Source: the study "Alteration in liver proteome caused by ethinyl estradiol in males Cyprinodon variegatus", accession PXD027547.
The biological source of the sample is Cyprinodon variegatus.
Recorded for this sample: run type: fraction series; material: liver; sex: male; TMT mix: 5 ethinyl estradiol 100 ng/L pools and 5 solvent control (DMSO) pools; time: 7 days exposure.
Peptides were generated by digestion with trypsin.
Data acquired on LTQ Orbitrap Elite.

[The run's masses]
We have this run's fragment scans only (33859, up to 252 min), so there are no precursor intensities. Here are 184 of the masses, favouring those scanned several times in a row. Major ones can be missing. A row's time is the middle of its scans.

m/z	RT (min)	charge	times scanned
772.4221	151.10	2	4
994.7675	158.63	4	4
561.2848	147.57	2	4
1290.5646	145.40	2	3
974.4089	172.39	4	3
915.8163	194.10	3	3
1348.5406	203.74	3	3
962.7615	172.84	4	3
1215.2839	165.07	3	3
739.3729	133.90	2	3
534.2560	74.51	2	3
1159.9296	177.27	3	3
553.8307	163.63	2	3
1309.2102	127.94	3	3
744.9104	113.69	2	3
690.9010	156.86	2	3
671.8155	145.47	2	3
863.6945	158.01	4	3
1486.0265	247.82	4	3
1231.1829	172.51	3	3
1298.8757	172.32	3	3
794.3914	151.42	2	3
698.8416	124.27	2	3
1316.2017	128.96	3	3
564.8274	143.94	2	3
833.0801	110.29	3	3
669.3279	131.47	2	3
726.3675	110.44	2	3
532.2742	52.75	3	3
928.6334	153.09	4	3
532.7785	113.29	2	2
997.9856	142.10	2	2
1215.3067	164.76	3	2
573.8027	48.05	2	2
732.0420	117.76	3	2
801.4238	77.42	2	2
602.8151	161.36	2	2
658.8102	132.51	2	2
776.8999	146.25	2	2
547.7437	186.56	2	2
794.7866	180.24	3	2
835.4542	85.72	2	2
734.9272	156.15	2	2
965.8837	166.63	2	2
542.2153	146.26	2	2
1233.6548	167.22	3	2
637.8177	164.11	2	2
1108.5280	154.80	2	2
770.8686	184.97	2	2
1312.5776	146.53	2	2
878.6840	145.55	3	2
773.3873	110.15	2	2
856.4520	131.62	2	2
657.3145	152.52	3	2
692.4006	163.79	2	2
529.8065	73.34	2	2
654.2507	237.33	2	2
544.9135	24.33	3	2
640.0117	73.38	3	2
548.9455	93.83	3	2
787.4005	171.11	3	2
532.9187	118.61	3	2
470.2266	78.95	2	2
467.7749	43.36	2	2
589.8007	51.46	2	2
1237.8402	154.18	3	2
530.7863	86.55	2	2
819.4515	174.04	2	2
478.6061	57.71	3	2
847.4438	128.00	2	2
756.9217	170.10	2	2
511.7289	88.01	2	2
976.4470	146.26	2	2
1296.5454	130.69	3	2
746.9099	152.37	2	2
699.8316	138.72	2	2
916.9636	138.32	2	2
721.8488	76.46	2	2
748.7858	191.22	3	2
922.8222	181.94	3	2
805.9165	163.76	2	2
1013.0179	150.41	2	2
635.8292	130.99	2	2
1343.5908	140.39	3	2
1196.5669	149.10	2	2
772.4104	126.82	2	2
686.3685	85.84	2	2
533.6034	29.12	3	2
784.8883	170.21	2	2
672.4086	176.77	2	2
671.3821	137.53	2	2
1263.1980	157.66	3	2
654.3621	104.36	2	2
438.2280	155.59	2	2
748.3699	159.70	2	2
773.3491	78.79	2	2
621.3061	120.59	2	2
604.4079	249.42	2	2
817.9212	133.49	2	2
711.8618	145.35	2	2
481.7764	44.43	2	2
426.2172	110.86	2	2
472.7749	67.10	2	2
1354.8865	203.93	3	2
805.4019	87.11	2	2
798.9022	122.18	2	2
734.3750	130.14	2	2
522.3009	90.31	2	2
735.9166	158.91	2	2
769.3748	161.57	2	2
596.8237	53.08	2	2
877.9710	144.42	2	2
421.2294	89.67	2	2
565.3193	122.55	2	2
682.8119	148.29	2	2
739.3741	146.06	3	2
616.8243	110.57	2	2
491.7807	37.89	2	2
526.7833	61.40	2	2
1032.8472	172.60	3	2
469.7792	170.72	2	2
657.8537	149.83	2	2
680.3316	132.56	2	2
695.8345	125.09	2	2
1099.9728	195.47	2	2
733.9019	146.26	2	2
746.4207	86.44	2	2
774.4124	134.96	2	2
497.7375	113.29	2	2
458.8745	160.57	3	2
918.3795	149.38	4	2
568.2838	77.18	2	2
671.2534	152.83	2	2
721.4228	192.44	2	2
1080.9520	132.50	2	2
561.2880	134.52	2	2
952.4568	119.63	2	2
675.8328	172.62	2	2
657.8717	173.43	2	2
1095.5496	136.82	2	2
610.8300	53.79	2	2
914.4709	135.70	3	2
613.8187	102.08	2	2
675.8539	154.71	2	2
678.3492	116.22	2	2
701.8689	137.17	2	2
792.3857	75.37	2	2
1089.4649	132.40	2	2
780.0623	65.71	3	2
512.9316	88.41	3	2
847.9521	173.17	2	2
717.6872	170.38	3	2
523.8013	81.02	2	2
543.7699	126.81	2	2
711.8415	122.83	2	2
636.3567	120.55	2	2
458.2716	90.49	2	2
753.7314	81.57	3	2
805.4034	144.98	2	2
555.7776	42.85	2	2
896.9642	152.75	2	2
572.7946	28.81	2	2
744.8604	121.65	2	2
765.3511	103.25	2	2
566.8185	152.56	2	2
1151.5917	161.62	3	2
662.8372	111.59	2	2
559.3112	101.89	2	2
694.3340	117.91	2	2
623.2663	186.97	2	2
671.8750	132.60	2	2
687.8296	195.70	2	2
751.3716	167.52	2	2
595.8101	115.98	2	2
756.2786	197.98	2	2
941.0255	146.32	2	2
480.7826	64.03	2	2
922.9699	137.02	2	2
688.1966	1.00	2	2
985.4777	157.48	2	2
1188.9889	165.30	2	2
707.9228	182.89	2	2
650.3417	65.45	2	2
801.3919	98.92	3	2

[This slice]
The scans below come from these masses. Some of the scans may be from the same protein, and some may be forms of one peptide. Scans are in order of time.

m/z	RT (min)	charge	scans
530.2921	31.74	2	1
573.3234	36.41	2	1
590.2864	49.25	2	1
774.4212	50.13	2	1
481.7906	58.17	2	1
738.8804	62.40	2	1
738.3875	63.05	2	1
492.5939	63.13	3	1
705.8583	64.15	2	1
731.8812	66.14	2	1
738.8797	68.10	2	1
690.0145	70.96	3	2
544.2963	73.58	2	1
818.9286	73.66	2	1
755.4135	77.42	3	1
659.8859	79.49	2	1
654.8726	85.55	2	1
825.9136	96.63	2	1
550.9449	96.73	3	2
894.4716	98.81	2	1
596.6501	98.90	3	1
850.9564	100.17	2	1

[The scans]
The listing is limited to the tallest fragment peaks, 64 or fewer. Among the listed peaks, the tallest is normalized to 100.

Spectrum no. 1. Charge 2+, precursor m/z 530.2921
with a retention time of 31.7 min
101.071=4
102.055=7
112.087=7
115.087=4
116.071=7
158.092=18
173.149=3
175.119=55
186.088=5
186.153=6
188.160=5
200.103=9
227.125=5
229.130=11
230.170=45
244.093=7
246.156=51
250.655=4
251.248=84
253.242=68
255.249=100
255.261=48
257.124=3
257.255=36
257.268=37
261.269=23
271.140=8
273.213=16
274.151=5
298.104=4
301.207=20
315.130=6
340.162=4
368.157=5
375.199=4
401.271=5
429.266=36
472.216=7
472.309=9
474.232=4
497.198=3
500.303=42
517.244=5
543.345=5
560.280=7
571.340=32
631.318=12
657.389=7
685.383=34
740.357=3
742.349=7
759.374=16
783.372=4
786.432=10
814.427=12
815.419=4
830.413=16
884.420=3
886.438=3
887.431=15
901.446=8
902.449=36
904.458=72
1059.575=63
Possible identities:
- [TMT6plex]-AQAANEAR 95%
Source protein: cholesterol 7-desaturase (A0A3Q2ECS1)
Assigned peaks: 101.07 is imm. Q, 102.06 is imm. E, 112.09 is imm. R-NH3, 158.09 is y1-NH3, 175.12 is y1, 229.13 is y2-NH3, 230.17 is cleaved tag, 246.16 is y2, 257.12 is internal-AAN, 271.14 is internal-QAA, 273.21 is a1, 301.21 is b1, 315.13 is internal-ANE, 375.20 is y3, 401.27 is a2, 429.27 is b2, 472.22 is y4-NH3, 472.31 is a3, 500.30 is b3, 543.35 is a4, 560.28 is y5, 571.34 is b4, 631.32 is y6, 657.39 is a5, 685.38 is b5, 742.35 is y7-NH3, 759.37 is y7, 786.43 is a6, 814.43 is b6, 1059.58 is precursor

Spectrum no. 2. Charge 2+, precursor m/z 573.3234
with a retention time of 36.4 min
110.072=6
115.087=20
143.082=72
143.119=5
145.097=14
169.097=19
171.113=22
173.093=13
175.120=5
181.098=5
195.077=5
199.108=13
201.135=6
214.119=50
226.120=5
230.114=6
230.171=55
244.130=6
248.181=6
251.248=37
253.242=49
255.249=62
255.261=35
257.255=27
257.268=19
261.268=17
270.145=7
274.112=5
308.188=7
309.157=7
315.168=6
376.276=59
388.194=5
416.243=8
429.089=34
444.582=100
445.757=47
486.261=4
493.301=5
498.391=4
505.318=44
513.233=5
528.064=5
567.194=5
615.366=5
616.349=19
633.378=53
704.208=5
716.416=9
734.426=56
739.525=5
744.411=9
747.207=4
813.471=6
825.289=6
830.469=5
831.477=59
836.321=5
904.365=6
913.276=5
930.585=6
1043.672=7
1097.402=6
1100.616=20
Possible identities:
- AAATPTQEK[TMT6plex] 99%
Source protein: Heterochromatin protein 1-binding protein 3 (A0A3Q2GM78)
Assigned peaks: 115.09 is a2, 143.08 is b2, 214.12 is b3, 226.12 is internal-AAT-H2O, 230.17 is cleaved tag, 244.13 is internal-AAT, 270.15 is internal-ATP, 315.17 is b4, 376.28 is y1, 416.24 is y5++, 505.32 is y2, 615.37 is y3-H2O, 616.35 is y3-NH3, 633.38 is y3, 716.42 is y4-H2O, 734.43 is y4, 813.47 is y5-H2O, 831.48 is y5

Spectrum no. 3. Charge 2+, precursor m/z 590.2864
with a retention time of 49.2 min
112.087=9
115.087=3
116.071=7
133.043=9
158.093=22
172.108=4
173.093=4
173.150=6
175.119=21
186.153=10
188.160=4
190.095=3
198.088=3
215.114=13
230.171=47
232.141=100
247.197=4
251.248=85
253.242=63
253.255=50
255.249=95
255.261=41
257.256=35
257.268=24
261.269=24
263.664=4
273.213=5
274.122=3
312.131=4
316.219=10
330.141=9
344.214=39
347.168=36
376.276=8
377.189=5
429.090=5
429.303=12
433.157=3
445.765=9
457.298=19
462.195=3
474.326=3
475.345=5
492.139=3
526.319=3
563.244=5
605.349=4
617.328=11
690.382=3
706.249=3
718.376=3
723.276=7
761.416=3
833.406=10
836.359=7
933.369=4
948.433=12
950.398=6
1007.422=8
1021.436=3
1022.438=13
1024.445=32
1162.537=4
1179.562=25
Possible identities:
- [TMT6plex]-NLC[Carbamidomethyl]TDDGR 99%
Source protein: Coactosin-like protein (A0A3Q2E1B5)
Assigned peaks: 112.09 is imm. R-NH3, 133.04 is imm. C(cam), 158.09 is y1-NH3, 175.12 is y1, 215.11 is y2-NH3, 230.17 is cleaved tag, 232.14 is y2, 316.22 is a1, 330.14 is y3-NH3, 344.21 is b1, 347.17 is y3, 429.30 is a2, 457.30 is b2, 462.20 is y4, 492.14 is internal-C[Carbamidomethyl]TDD, 563.24 is y5, 617.33 is b3, 690.38 is a4, 706.25 is y6-NH3, 718.38 is b4, 723.28 is y6, 833.41 is b5, 836.36 is y7, 948.43 is b6, 1179.56 is precursor

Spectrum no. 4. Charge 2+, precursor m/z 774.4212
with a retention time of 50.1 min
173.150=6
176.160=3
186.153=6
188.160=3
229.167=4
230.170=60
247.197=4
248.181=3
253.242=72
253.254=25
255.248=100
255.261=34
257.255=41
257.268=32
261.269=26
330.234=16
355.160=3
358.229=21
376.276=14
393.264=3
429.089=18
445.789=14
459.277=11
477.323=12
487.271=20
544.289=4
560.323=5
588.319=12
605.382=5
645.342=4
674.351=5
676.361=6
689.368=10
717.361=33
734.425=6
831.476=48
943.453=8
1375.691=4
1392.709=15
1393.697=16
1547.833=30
Possible identities:
- [TMT6plex]-QETEPEQTK[TMT6plex] 99%
Source protein: 2',3'-cyclic-nucleotide 3'-phosphodiesterase (A0A3Q2DYE9)
Assigned peaks: 230.17 is cleaved tag, 330.23 is a1, 355.16 is internal-PEQ, 358.23 is b1, 376.28 is y1, 459.28 is a2, 477.32 is y2, 487.27 is b2, 560.32 is a3, 588.32 is b3, 605.38 is y3, 689.37 is a4, 717.36 is b4, 734.43 is y4, 831.48 is y5, 943.45 is b6, 1547.83 is precursor

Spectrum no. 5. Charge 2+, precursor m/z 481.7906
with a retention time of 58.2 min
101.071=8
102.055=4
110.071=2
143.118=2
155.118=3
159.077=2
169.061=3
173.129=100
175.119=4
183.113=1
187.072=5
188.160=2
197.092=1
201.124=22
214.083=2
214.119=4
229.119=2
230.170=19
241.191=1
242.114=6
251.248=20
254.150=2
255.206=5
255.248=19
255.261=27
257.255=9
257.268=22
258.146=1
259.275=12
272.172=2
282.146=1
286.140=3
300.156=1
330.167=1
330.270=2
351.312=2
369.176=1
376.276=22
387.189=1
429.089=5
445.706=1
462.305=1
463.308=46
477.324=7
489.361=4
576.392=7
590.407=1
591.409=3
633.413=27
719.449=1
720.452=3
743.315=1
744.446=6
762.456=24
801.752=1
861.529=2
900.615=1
Possible identities:
- TVEGLSK[TMT6plex] 99%
Source protein: Protein disulfide-isomerase A4 (A0A3Q2CL01)
Assigned peaks: 102.06 is imm. E, 159.08 is internal-EG-CO, 169.06 is internal-EG-H2O, 173.13 is a2, 183.11 is b2-H2O, 187.07 is internal-EG, 201.12 is b2, 229.12 is internal-VE, 230.17 is cleaved tag, 258.15 is internal-GLS, 282.15 is internal-EGL-H2O, 286.14 is internal-VEG, 300.16 is internal-EGL, 330.17 is b3, 369.18 is b4-H2O, 376.28 is y1, 387.19 is b4, 463.31 is y2, 576.39 is y3, 633.41 is y4, 744.45 is y5-H2O, 762.46 is y5, 861.53 is y6

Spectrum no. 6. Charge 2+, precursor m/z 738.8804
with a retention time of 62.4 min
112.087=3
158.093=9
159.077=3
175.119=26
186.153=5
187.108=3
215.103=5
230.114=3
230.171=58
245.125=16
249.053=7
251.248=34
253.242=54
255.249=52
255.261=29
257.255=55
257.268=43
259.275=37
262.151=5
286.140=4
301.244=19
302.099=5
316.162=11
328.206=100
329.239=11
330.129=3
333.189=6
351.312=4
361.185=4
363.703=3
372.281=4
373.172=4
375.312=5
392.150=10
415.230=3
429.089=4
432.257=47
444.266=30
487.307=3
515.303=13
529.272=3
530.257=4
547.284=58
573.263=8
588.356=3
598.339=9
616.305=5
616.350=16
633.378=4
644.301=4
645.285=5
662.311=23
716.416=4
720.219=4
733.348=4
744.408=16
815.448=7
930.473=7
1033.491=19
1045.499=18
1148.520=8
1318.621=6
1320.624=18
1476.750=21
Possible identities:
- [TMT6plex]-VDATQAN[Deamidated]DVASR 99%
Source protein: Protein disulfide-isomerase A4 (A0A3Q2CL01)
Assigned peaks: 112.09 is imm. R-NH3, 158.09 is y1-NH3, 175.12 is y1, 230.17 is cleaved tag, 245.13 is y2-NH3, 262.15 is y2, 286.14 is internal-DVA, 301.24 is a1, 302.10 is internal-AN[Deamidated]D, 316.16 is y3-NH3, 329.24 is b1, 330.13 is internal-N[Deamidated]DV, 333.19 is y3, 373.17 is internal-DVAS, 415.23 is y4-NH3, 432.26 is y4, 444.27 is b2, 487.31 is a3, 515.30 is b3, 529.27 is y5-H2O, 530.26 is y5-NH3, 547.28 is y5, 588.36 is a4, 598.34 is b4-H2O, 616.35 is b4, 644.30 is y6-H2O, 645.29 is y6-NH3, 662.31 is y6, 716.42 is a5, 733.35 is y7, 744.41 is b5, 815.45 is b6, 930.47 is b7, 1033.49 is y10, 1045.50 is b8, 1148.52 is y11, 1476.75 is precursor

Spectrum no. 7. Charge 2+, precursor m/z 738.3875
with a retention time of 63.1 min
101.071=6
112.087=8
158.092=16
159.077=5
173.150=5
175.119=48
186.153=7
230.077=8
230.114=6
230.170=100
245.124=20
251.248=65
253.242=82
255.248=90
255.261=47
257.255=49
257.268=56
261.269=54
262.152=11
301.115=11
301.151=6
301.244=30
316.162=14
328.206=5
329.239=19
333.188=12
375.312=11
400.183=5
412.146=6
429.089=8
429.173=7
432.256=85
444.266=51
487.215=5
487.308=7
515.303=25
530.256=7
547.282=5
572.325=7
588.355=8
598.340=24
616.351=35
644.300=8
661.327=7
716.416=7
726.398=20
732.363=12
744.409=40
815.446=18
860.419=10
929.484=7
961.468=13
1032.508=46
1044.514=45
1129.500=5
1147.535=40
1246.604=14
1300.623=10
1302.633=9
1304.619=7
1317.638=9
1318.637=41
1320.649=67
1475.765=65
Relative to scan 6, this peptide measures about 0.99 Da lighter. Recurring here: that scan's b4, b5, b6, y1, y2, y3, y4 and y5. Moved by the same mass: that scan's b7 to 929.48, b8 to 1044.51, y6 to 661.33, y7 to 732.36, y10 to 1032.51.
Possible identities:
- [TMT6plex]-VDATQANDVASR 99%
Source protein: Protein disulfide-isomerase A4 (A0A3Q2CL01)
Assigned peaks: 101.07 is imm. Q, 112.09 is imm. R-NH3, 158.09 is y1-NH3, 159.08 is internal-AS, 175.12 is y1, 230.08 is internal-ND, 230.11 is internal-TQ, 230.17 is cleaved tag, 245.12 is y2-NH3, 262.15 is y2, 301.12 is internal-AND, 301.15 is internal-ATQ, 301.24 is a1, 316.16 is y3-NH3, 329.24 is b1, 333.19 is y3, 400.18 is internal-ANDV, 429.17 is internal-QAND, 432.26 is y4, 444.27 is b2, 487.31 is a3, 515.30 is b3, 530.26 is y5-NH3, 547.28 is y5, 588.36 is a4, 598.34 is b4-H2O, 616.35 is b4, 644.30 is y6-NH3, 661.33 is y6, 716.42 is a5, 726.40 is b5-H2O, 732.36 is y7, 744.41 is b5, 815.45 is b6, 860.42 is y8, 929.48 is b7, 961.47 is y9, 1032.51 is y10, 1044.51 is b8, 1147.54 is y11, 1475.77 is precursor

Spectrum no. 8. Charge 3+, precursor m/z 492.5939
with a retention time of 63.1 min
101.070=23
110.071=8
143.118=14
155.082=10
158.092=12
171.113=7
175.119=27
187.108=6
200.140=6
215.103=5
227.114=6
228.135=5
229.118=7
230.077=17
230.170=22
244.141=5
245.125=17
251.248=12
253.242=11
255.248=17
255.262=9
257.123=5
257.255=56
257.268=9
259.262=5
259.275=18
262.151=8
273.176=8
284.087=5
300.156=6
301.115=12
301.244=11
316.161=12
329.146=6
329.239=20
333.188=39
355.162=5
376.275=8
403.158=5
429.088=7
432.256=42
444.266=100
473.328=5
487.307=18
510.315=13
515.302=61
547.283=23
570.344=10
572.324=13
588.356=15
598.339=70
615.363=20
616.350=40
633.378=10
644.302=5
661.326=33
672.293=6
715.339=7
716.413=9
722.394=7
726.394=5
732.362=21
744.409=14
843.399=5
The same neutral mass as scan 7, in a different charge state and at about the same time. Shared peaks include that scan's b5, y1, y2, y3, y4, y5, y6 and y7.
Possible identities:
- [TMT6plex]-VDATQANDVASR 99%
Source protein: Protein disulfide-isomerase A4 (A0A3Q2CL01)
Assigned peaks: 101.07 is imm. Q, 143.12 is internal-VA-CO, 158.09 is y1-NH3, 171.11 is internal-VA, 175.12 is y1, 187.11 is internal-DV-CO, 215.10 is internal-DV, 230.08 is internal-ND, 230.17 is cleaved tag, 244.14 is y2-H2O, 245.13 is y2-NH3, 262.15 is y2, 301.12 is internal-AND, 301.24 is a1, 316.16 is y3-NH3, 329.15 is internal-NDV, 329.24 is b1, 333.19 is y3, 432.26 is y4, 444.27 is b2, 487.31 is a3, 515.30 is b3, 547.28 is y5, 588.36 is a4, 598.34 is b4-H2O, 616.35 is b4, 644.30 is y6-NH3, 661.33 is y6, 715.34 is y7-NH3, 716.41 is a5, 726.39 is b5-H2O, 732.36 is y7, 744.41 is b5, 843.40 is y8-NH3

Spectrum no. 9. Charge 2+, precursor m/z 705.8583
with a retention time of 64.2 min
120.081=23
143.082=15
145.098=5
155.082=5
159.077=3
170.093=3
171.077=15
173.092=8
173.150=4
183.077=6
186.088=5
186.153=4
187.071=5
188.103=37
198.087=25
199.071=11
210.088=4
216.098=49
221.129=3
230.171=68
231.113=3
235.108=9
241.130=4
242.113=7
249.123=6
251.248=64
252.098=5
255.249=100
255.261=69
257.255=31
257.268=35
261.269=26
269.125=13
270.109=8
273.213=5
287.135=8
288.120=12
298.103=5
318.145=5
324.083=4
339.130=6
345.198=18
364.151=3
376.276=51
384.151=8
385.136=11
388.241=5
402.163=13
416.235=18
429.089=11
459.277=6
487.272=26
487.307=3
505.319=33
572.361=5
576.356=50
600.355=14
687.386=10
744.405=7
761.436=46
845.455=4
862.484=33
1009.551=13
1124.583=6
Possible identities:
- NTADFTGQAEK[TMT6plex] 99%
Source protein: 2',3'-cyclic-nucleotide 3'-phosphodiesterase (A0A3Q2DYE9)
Assigned peaks: 120.08 is imm. F, 145.10 is internal-TA-CO, 155.08 is internal-TA-H2O, 159.08 is internal-TG, 173.09 is internal-TA, 186.09 is internal-GQ, 187.07 is internal-AD, 188.10 is a2, 198.09 is b2-H2O, 199.07 is b2-NH3, 216.10 is b2, 221.13 is internal-FT-CO, 230.17 is cleaved tag, 231.11 is internal-FT-H2O, 249.12 is internal-FT, 269.13 is b3-H2O, 270.11 is b3-NH3, 287.14 is b3, 288.12 is internal-TAD, 364.15 is internal-DFT, 376.28 is y1, 384.15 is b4-H2O, 385.14 is b4-NH3, 402.16 is b4, 487.31 is y2-H2O, 505.32 is y2, 576.36 is y3, 687.39 is y4-NH3, 744.41 is y5-NH3, 761.44 is y5, 845.46 is y6-NH3, 862.48 is y6, 1009.55 is y7, 1124.58 is y8

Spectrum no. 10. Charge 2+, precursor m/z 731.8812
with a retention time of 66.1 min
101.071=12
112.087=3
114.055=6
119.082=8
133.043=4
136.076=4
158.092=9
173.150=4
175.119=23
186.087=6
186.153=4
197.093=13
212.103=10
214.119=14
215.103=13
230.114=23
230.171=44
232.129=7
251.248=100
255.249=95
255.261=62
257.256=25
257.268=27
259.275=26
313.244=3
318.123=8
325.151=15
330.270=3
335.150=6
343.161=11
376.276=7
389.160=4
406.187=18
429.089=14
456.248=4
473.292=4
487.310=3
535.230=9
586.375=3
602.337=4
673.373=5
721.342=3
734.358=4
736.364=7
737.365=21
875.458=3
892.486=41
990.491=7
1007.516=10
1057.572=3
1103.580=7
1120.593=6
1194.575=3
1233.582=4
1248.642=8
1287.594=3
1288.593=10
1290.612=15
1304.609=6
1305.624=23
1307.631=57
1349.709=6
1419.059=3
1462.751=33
Possible identities:
- [Acetyl]-ATQIDK[TMT6plex]EAC[Carbamidomethyl]R 99%
Source protein: Coactosin-like protein (A0A3Q2E1B5)
Assigned peaks: 101.07 is imm. Q, 112.09 is imm. R-NH3, 114.06 is b1, 133.04 is imm. C(cam), 158.09 is y1-NH3, 175.12 is y1, 197.09 is b2-H2O, 215.10 is b2, 230.17 is cleaved tag, 318.12 is y2-NH3, 325.15 is b3-H2O, 335.15 is y2, 343.16 is b3, 389.16 is y3-NH3, 406.19 is y3, 456.25 is b4, 535.23 is y4, 586.38 is internal-IDK[TMT6plex], 602.34 is internal-DK[TMT6plex]E, 673.37 is internal-DK[TMT6plex]EA, 875.46 is y5-NH3, 892.49 is y5, 990.49 is y6-NH3, 1007.52 is y6, 1057.57 is b7, 1103.58 is y7-NH3, 1120.59 is y7, 1349.71 is y9, 1462.75 is precursor

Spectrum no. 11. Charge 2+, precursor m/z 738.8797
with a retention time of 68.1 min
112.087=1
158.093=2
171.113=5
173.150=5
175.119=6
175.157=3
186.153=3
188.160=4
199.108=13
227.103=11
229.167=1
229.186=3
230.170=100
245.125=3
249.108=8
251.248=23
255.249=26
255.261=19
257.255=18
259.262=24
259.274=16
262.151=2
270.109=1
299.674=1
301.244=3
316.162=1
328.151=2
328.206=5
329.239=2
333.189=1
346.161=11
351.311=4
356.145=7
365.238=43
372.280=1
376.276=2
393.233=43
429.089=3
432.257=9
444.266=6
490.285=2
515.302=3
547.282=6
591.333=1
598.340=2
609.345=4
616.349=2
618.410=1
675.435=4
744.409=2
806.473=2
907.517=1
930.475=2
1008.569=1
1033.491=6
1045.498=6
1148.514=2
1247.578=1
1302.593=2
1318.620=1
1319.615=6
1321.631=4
Same precursor as scan 6, but 6 min later. The peaks in common include scan 6's b8, y1, y2, y3, y4, y5, y10 and y11.
Possible identities:
- [TMT6plex]-VDATQAN[Deamidated]DVASR 90%
Source protein: Protein disulfide-isomerase A4 (A0A3Q2CL01)
Assigned peaks: 112.09 is imm. R-NH3, 158.09 is y1-NH3, 175.12 is y1, 230.17 is cleaved tag, 245.13 is y2-NH3, 262.15 is y2, 301.24 is a1, 316.16 is y3-NH3, 329.24 is b1, 333.19 is y3, 432.26 is y4, 444.27 is b2, 515.30 is b3, 547.28 is y5, 598.34 is b4-H2O, 616.35 is b4, 744.41 is b5, 930.48 is b7, 1033.49 is y10, 1045.50 is b8, 1148.51 is y11

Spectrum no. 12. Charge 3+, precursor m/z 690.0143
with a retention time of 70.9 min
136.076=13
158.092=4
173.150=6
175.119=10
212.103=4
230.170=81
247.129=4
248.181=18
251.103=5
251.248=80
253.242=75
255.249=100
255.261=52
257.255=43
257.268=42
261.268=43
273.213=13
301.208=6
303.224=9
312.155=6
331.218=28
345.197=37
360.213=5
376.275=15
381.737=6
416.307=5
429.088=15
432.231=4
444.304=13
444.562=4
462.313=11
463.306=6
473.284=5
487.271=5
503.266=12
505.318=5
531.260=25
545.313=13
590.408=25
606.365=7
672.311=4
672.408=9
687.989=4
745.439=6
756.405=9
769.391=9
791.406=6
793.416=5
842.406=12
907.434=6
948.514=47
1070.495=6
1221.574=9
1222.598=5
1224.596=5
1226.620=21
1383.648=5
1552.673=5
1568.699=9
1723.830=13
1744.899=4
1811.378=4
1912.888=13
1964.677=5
Possible identities:
- [TMT6plex]-N[Deamidated]GEPVDYDGERTEK[TMT6plex] 99%
Source protein: Protein disulfide-isomerase A4 (A0A3Q2CL01)
Assigned peaks: 136.08 is imm. Y, 230.17 is cleaved tag, 312.16 is internal-PVD, 345.20 is b1, 376.28 is y1, 381.74 is y4++, 503.27 is a3, 505.32 is y2, 531.26 is b3, 606.37 is y3, 745.44 is y4-NH3, 769.39 is y11++, 842.41 is b6, 1226.62 is y8, 1723.83 is y13

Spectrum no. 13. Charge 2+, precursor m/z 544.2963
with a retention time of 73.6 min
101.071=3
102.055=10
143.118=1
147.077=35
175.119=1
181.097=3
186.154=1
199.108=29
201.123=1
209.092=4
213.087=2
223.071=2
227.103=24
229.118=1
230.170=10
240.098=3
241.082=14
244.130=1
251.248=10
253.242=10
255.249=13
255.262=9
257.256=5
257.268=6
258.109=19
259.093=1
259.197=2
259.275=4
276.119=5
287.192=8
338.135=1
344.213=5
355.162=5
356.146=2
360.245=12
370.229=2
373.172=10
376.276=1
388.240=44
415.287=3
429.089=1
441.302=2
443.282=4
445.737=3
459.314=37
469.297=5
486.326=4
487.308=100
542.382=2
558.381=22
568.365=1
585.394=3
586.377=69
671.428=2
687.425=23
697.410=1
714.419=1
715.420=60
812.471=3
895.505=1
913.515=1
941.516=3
Possible identities:
- [TMT6plex]-GTVVEPEQ 99%
Source protein: Large ribosomal subunit protein uL6 (A0A3Q2CKD1)
Assigned peaks: 101.07 is imm. Q, 102.06 is imm. E, 147.08 is y1, 199.11 is internal-EP-CO, 201.12 is internal-TV, 209.09 is internal-EP-H2O, 227.10 is internal-EP, 229.12 is internal-VE, 230.17 is cleaved tag, 258.11 is y2-H2O, 259.09 is y2-NH3, 259.20 is a1, 276.12 is y2, 287.19 is b1, 355.16 is y3-H2O, 356.15 is y3-NH3, 360.25 is a2, 370.23 is b2-H2O, 373.17 is y3, 388.24 is b2, 459.31 is a3, 469.30 is b3-H2O, 487.31 is b3, 558.38 is a4, 568.37 is b4-H2O, 586.38 is b4, 687.43 is a5, 697.41 is b5-H2O, 715.42 is b5, 812.47 is b6, 913.52 is a7, 941.52 is b7

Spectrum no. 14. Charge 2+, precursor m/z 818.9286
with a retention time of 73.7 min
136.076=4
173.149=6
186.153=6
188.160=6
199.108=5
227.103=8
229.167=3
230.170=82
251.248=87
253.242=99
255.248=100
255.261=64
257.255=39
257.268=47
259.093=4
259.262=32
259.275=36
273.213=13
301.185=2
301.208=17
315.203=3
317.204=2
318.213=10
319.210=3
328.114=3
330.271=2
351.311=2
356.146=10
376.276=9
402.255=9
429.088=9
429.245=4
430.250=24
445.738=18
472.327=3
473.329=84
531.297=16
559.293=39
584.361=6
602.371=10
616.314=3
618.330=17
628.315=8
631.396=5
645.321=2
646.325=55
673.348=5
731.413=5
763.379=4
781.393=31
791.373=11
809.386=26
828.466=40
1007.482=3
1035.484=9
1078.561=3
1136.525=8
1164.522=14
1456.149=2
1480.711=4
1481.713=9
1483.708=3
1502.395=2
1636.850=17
Possible identities:
- [TMT6plex]-AEESYPEEPK[TMT6plex] 99%
Source protein: Heterochromatin protein 1-binding protein 3 (A0A3Q2GM78)
Assigned peaks: 136.08 is imm. Y, 230.17 is cleaved tag, 273.21 is a1, 301.21 is b1, 356.15 is internal-PEE, 376.28 is y1, 402.26 is a2, 430.25 is b2, 473.33 is y2, 531.30 is a3, 559.29 is b3, 584.36 is y3-H2O, 602.37 is y3, 618.33 is a4, 628.32 is b4-H2O, 646.33 is b4, 731.41 is y4, 781.39 is a5, 791.37 is b5-H2O, 809.39 is b5, 828.47 is y5, 1007.48 is a7, 1035.48 is b7, 1078.56 is y7, 1136.53 is a8, 1164.52 is b8, 1636.85 is precursor

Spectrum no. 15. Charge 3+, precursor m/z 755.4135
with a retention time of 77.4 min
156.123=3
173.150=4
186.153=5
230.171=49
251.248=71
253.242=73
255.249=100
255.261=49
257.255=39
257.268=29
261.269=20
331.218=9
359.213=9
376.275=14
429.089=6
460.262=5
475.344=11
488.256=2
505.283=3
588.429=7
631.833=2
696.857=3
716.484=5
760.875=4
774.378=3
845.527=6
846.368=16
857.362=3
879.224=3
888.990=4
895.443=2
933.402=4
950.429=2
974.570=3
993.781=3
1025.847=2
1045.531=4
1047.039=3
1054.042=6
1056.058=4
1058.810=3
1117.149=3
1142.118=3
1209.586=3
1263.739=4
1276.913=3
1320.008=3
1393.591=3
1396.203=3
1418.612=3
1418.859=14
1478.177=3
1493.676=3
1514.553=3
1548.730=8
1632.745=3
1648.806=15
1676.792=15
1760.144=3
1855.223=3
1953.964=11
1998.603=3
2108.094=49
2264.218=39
Possible identities:
- [TMT6plex]-EENEDSK[TMT6plex]EEQIVK[TMT6plex] 99%
Source protein: Heterochromatin protein 1-binding protein 3 (A0A3Q2GM78)
Assigned peaks: 230.17 is cleaved tag, 331.22 is a1, 359.21 is b1, 376.28 is y1, 460.26 is a2, 475.34 is y2, 488.26 is b2, 588.43 is y3, 716.48 is y4, 845.53 is y5, 846.37 is b5, 888.99 is y11++, 895.44 is b11++, 933.40 is b6, 974.57 is y6, 1418.86 is y8, 1548.73 is b9, 1648.81 is a10, 1676.79 is b10, 2264.22 is precursor

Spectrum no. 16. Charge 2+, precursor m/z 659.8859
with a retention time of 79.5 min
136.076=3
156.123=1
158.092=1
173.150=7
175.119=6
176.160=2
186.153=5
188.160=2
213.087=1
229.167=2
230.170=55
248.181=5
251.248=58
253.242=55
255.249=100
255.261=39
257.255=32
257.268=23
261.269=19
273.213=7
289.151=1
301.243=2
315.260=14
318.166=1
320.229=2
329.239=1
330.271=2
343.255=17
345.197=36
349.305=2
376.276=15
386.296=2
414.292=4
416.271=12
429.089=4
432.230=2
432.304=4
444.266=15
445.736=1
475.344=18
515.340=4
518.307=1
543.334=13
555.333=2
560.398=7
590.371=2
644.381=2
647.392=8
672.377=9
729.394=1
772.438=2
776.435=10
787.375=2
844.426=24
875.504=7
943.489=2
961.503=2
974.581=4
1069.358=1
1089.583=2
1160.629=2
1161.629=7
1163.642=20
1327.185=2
Possible identities:
- [TMT6plex]-DVVEGDVK[TMT6plex] 99%
Source protein: 2',3'-cyclic-nucleotide 3'-phosphodiesterase (A0A3Q2DYE9)
Assigned peaks: 230.17 is cleaved tag, 345.20 is b1, 376.28 is y1, 416.27 is a2, 444.27 is b2, 475.34 is y2, 515.34 is a3, 543.33 is b3, 590.37 is y3, 644.38 is a4, 647.39 is y4, 672.38 is b4, 729.39 is b5, 776.44 is y5, 844.43 is b6, 875.50 is y6, 943.49 is b7, 974.58 is y7

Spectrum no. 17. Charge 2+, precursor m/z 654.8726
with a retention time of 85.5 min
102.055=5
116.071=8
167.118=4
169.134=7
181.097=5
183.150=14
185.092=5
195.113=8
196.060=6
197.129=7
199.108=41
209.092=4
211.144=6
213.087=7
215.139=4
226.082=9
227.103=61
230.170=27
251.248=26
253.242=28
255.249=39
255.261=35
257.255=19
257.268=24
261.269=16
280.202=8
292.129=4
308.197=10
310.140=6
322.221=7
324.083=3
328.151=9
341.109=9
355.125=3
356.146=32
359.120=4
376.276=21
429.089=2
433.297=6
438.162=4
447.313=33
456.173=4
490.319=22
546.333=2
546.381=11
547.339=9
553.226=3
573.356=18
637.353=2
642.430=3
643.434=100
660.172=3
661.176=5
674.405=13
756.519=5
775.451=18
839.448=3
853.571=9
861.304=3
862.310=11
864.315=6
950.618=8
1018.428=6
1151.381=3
Possible identities:
- ENDPPIPVAK[TMT6plex] 99%
Source protein: Protein disulfide-isomerase A4 (A0A3Q2CL01)
Assigned peaks: 102.06 is a1, 226.08 is b2-H2O, 230.17 is cleaved tag, 308.20 is internal-PPI, 310.14 is internal-DPP, 341.11 is b3-H2O, 359.12 is b3, 376.28 is y1, 438.16 is b4-H2O, 447.31 is y2, 456.17 is b4, 546.38 is y3, 553.23 is b5, 643.43 is y4, 756.52 is y5, 853.57 is y6, 950.62 is y7

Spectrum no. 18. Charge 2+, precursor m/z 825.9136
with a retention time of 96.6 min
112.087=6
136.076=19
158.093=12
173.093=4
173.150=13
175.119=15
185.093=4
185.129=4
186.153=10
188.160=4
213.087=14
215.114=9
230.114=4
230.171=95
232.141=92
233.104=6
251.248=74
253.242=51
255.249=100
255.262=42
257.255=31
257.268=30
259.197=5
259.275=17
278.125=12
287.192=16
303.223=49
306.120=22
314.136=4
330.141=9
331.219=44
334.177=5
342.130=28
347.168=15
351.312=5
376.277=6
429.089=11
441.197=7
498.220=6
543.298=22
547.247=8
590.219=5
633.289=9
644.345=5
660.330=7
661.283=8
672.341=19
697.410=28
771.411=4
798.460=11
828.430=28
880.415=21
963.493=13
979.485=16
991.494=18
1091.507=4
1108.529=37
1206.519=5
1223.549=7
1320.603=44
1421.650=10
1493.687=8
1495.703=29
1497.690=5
Possible identities:
- [TMT6plex]-TPDEVGYIAEDGR 99%
Source protein: cholesterol 7-desaturase (A0A3Q2ECS1)
Assigned peaks: 112.09 is imm. R-NH3, 136.08 is imm. Y, 158.09 is y1-NH3, 175.12 is y1, 215.11 is y2-NH3, 230.17 is cleaved tag, 232.14 is y2, 303.22 is a1, 330.14 is y3-NH3, 331.22 is b1, 334.18 is internal-GYI, 342.13 is internal-PDE, 347.17 is y3, 441.20 is internal-PDEV, 498.22 is internal-PDEVG, 543.30 is b3, 547.25 is y5, 644.35 is a4, 660.33 is y6, 661.28 is internal-PDEVGY, 672.34 is b4, 771.41 is b5, 828.43 is b6, 880.42 is y8, 963.49 is a7, 979.49 is y9, 991.49 is b7, 1091.51 is y10-NH3, 1108.53 is y10, 1206.52 is y11-NH3, 1223.55 is y11, 1320.60 is y12

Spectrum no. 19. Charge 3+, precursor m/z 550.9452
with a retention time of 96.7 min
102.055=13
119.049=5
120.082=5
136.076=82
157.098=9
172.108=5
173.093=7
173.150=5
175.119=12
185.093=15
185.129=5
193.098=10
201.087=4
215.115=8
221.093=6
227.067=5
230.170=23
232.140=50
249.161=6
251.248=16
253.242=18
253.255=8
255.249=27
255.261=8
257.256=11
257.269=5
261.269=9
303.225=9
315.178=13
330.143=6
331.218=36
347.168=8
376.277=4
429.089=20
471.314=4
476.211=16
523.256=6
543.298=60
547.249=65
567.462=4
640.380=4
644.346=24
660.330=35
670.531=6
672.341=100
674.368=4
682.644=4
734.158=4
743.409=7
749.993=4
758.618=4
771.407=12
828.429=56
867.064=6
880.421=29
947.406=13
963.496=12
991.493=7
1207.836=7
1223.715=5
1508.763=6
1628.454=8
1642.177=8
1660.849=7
The same neutral mass as scan 18, in a different charge state and at about the same time. The peaks in common include scan 18's b6, b7, y1, y2, y3, y5, y6 and y8.
Possible identities:
- [TMT6plex]-TPDEVGYIAEDGR 99%
Source protein: cholesterol 7-desaturase (A0A3Q2ECS1)
Assigned peaks: 102.06 is imm. E, 136.08 is imm. Y, 157.10 is internal-VG, 173.09 is internal-AE-CO, 175.12 is y1, 185.13 is internal-IA, 193.10 is internal-GY-CO, 201.09 is internal-AE, 215.12 is y2-NH3, 221.09 is internal-GY, 230.17 is cleaved tag, 232.14 is y2, 303.23 is a1, 330.14 is y3-NH3, 331.22 is b1, 347.17 is y3, 476.21 is y4, 543.30 is b3, 547.25 is y5, 644.35 is a4, 660.33 is y6, 672.34 is b4, 743.41 is a5, 771.41 is b5, 828.43 is b6, 880.42 is y8, 963.50 is a7, 991.49 is b7

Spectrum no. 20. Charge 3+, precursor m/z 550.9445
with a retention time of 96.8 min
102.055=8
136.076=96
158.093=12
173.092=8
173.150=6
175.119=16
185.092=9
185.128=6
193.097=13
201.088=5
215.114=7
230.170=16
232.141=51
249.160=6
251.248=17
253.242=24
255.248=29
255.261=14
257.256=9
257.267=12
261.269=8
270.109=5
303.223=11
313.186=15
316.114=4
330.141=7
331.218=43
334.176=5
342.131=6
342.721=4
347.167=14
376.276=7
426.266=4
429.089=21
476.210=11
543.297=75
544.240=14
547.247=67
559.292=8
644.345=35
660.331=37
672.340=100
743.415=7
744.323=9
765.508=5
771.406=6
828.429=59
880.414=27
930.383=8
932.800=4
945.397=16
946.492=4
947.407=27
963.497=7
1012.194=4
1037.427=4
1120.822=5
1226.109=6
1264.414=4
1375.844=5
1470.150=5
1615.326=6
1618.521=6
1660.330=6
The same neutral mass as scan 18, in a different charge state and at about the same time. Recurring here: scan 18's b5, b6, y1, y2, y3, y5, y6 and y8.
Possible identities:
- [TMT6plex]-TPDEVGYIAEDGR 99%
Source protein: cholesterol 7-desaturase (A0A3Q2ECS1)
Assigned peaks: 102.06 is imm. E, 136.08 is imm. Y, 158.09 is y1-NH3, 173.09 is internal-AE-CO, 175.12 is y1, 185.13 is internal-IA, 201.09 is internal-AE, 215.11 is y2-NH3, 230.17 is cleaved tag, 232.14 is y2, 303.22 is a1, 316.11 is internal-AED, 330.14 is y3-NH3, 331.22 is b1, 334.18 is internal-GYI, 342.13 is internal-PDE, 347.17 is y3, 476.21 is y4, 543.30 is b3, 547.25 is y5, 644.35 is a4, 660.33 is y6, 672.34 is b4, 743.42 is a5, 771.41 is b5, 828.43 is b6, 880.41 is y8

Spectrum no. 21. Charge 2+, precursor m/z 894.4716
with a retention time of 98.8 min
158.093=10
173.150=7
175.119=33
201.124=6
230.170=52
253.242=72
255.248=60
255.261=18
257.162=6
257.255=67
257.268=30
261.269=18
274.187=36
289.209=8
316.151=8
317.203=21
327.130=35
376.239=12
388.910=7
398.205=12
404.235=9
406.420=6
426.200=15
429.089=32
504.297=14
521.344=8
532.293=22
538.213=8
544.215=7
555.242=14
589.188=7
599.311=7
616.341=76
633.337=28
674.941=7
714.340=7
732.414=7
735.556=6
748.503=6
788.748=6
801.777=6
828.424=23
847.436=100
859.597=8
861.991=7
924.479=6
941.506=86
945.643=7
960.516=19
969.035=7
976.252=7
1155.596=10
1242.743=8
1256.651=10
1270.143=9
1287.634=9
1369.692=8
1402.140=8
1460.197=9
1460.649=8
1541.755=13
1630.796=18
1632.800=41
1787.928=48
Possible identities:
- [TMT6plex]-SSQTVDLPDNVEVR 99%
Source protein: Large ribosomal subunit protein uL6 (A0A3Q2CKD1)
Assigned peaks: 158.09 is y1-NH3, 175.12 is y1, 201.12 is internal-TV, 230.17 is cleaved tag, 257.16 is y2-NH3, 274.19 is y2, 289.21 is a1, 316.15 is internal-TVD, 317.20 is b1, 327.13 is internal-PDN, 376.24 is a2, 404.24 is b2, 426.20 is internal-PDNV, 504.30 is a3, 532.29 is b3, 555.24 is internal-PDNVE, 599.31 is y5-NH3, 616.34 is y5, 633.34 is b4, 714.34 is y6-NH3, 732.41 is b5, 828.42 is y7, 847.44 is b6, 924.48 is y8-NH3, 941.51 is y8, 960.52 is b7, 1155.60 is y10, 1256.65 is y11, 1787.93 is precursor

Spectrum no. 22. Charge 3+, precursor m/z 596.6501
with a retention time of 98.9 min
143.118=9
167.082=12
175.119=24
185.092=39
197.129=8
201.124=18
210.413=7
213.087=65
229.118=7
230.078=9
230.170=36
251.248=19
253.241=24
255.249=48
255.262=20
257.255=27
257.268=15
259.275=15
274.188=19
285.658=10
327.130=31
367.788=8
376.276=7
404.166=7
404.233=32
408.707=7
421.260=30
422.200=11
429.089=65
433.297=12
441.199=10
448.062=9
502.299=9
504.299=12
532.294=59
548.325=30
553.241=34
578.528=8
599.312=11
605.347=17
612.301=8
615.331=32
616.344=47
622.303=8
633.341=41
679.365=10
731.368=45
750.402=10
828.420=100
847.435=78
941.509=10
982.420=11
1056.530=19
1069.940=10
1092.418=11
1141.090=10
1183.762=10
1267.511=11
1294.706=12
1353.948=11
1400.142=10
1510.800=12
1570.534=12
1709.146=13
The same neutral mass as scan 21, in a different charge state and at about the same time. Recurring here: that scan's b3, b4, b6, y1, y2, y5, y7 and y8.
Possible identities:
- [TMT6plex]-SSQTVDLPDNVEVR 99%
Source protein: Large ribosomal subunit protein uL6 (A0A3Q2CKD1)
Assigned peaks: 175.12 is y1, 230.17 is cleaved tag, 274.19 is y2, 327.13 is internal-PDN, 404.23 is b2, 441.20 is internal-DLPD, 502.30 is y4, 504.30 is a3, 532.29 is b3, 599.31 is y5-NH3, 605.35 is a4, 615.33 is b4-H2O, 616.34 is y5, 633.34 is b4, 731.37 is y6, 828.42 is y7, 847.44 is b6, 941.51 is y8, 1056.53 is y9

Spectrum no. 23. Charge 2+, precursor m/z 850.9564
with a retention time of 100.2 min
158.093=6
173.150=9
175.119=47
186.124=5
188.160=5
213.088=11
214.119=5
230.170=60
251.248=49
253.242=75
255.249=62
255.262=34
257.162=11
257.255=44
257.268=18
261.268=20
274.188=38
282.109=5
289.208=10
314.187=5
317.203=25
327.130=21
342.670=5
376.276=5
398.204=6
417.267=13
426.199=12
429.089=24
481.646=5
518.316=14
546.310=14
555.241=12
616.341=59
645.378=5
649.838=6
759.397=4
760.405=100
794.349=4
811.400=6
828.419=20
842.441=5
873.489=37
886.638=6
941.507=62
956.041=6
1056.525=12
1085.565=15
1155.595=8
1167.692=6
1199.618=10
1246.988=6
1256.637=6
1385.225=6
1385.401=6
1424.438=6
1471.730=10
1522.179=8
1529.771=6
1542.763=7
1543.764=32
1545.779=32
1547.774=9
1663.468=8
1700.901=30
Against scan 22, the neutral mass is about 87.03 Da lighter. Recurring here: scan 22's y1, y2, y5, y7, y8 and y9. Shifted by that mass: scan 22's b2 to 317.20 (b1 here), b4 to 546.31 (b3 here), b6 to 760.41 (b5 here).
Possible identities:
- [TMT6plex]-SQTVDLPDNVEVR 99%
Source protein: Large ribosomal subunit protein uL6 (A0A3Q2CKD1)
Assigned peaks: 158.09 is y1-NH3, 175.12 is y1, 186.12 is internal-NV-CO, 213.09 is internal-PD, 214.12 is internal-NV, 230.17 is cleaved tag, 257.16 is y2-NH3, 274.19 is y2, 289.21 is a1, 317.20 is b1, 327.13 is internal-PDN, 417.27 is a2, 426.20 is internal-PDNV, 518.32 is a3, 546.31 is b3, 555.24 is internal-PDNVE, 616.34 is y5, 645.38 is b4, 760.41 is b5, 811.40 is y7-NH3, 828.42 is y7, 842.44 is precursor-NH3++, 873.49 is b6, 941.51 is y8, 1056.53 is y9, 1085.57 is b8, 1155.60 is y10, 1199.62 is b9, 1700.90 is precursor

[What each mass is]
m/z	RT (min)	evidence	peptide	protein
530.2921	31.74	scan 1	[TMT6plex]-AQAANEAR	cholesterol 7-desaturase (A0A3Q2ECS1)
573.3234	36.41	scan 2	AAATPTQEK[TMT6plex]	Heterochromatin protein 1-binding protein 3 (A0A3Q2GM78)
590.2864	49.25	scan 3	[TMT6plex]-NLC[Carbamidomethyl]TDDGR	Coactosin-like protein (A0A3Q2E1B5)
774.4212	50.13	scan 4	[TMT6plex]-QETEPEQTK[TMT6plex]	2',3'-cyclic-nucleotide 3'-phosphodiesterase (A0A3Q2DYE9)
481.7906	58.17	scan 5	TVEGLSK[TMT6plex]	Protein disulfide-isomerase A4 (A0A3Q2CL01)
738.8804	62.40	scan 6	[TMT6plex]-VDATQAN[Deamidated]DVASR	Protein disulfide-isomerase A4 (A0A3Q2CL01)
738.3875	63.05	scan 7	[TMT6plex]-VDATQANDVASR	Protein disulfide-isomerase A4 (A0A3Q2CL01)
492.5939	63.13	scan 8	[TMT6plex]-VDATQANDVASR	Protein disulfide-isomerase A4 (A0A3Q2CL01)
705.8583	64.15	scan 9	NTADFTGQAEK[TMT6plex]	2',3'-cyclic-nucleotide 3'-phosphodiesterase (A0A3Q2DYE9)
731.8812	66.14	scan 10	[Acetyl]-ATQIDK[TMT6plex]EAC[Carbamidomethyl]R	Coactosin-like protein (A0A3Q2E1B5)
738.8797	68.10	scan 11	[TMT6plex]-VDATQAN[Deamidated]DVASR	Protein disulfide-isomerase A4 (A0A3Q2CL01)
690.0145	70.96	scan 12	[TMT6plex]-N[Deamidated]GEPVDYDGERTEK[TMT6plex]	Protein disulfide-isomerase A4 (A0A3Q2CL01)
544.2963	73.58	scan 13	[TMT6plex]-GTVVEPEQ	Large ribosomal subunit protein uL6 (A0A3Q2CKD1)
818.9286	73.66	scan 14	[TMT6plex]-AEESYPEEPK[TMT6plex]	Heterochromatin protein 1-binding protein 3 (A0A3Q2GM78)
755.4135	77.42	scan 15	[TMT6plex]-EENEDSK[TMT6plex]EEQIVK[TMT6plex]	Heterochromatin protein 1-binding protein 3 (A0A3Q2GM78)
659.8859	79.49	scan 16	[TMT6plex]-DVVEGDVK[TMT6plex]	2',3'-cyclic-nucleotide 3'-phosphodiesterase (A0A3Q2DYE9)
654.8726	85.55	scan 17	ENDPPIPVAK[TMT6plex]	Protein disulfide-isomerase A4 (A0A3Q2CL01)
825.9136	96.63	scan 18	[TMT6plex]-TPDEVGYIAEDGR	cholesterol 7-desaturase (A0A3Q2ECS1)
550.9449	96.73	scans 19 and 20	[TMT6plex]-TPDEVGYIAEDGR	cholesterol 7-desaturase (A0A3Q2ECS1)
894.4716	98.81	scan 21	[TMT6plex]-SSQTVDLPDNVEVR	Large ribosomal subunit protein uL6 (A0A3Q2CKD1)
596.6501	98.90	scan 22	[TMT6plex]-SSQTVDLPDNVEVR	Large ribosomal subunit protein uL6 (A0A3Q2CKD1)
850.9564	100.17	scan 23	[TMT6plex]-SQTVDLPDNVEVR	Large ribosomal subunit protein uL6 (A0A3Q2CKD1)

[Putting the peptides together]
- Scans 1, 18, 19 and 20: 2 peptides of cholesterol 7-desaturase (A0A3Q2ECS1). These scans cover residues 70-82 and 85-92 of its 445 residues.
- Scans 2, 14 and 15: 3 peptides of Heterochromatin protein 1-binding protein 3 (A0A3Q2GM78). These scans cover residues 6-14, 70-82 and 555-564 of its 628 residues.
- Scans 3 and 10: 2 peptides of Coactosin-like protein (A0A3Q2E1B5). These scans cover residues 2-11 and 50-57 of its 142 residues.
- Scans 4, 9 and 16: 3 peptides of 2',3'-cyclic-nucleotide 3'-phosphodiesterase (A0A3Q2DYE9). These scans cover residues 77-84, 224-232 and 511-521 of its 707 residues.
- Scans 5, 6, 7, 8, 11, 12 and 17: 4 peptides of Protein disulfide-isomerase A4 (A0A3Q2CL01). These scans cover residues 102-123, 137-150 and 615-621 of its 636 residues.
- Scans 13, 21, 22 and 23: 3 peptides of Large ribosomal subunit protein uL6 (A0A3Q2CKD1). These scans cover residues 6-19 and 185-192 of its 192 residues.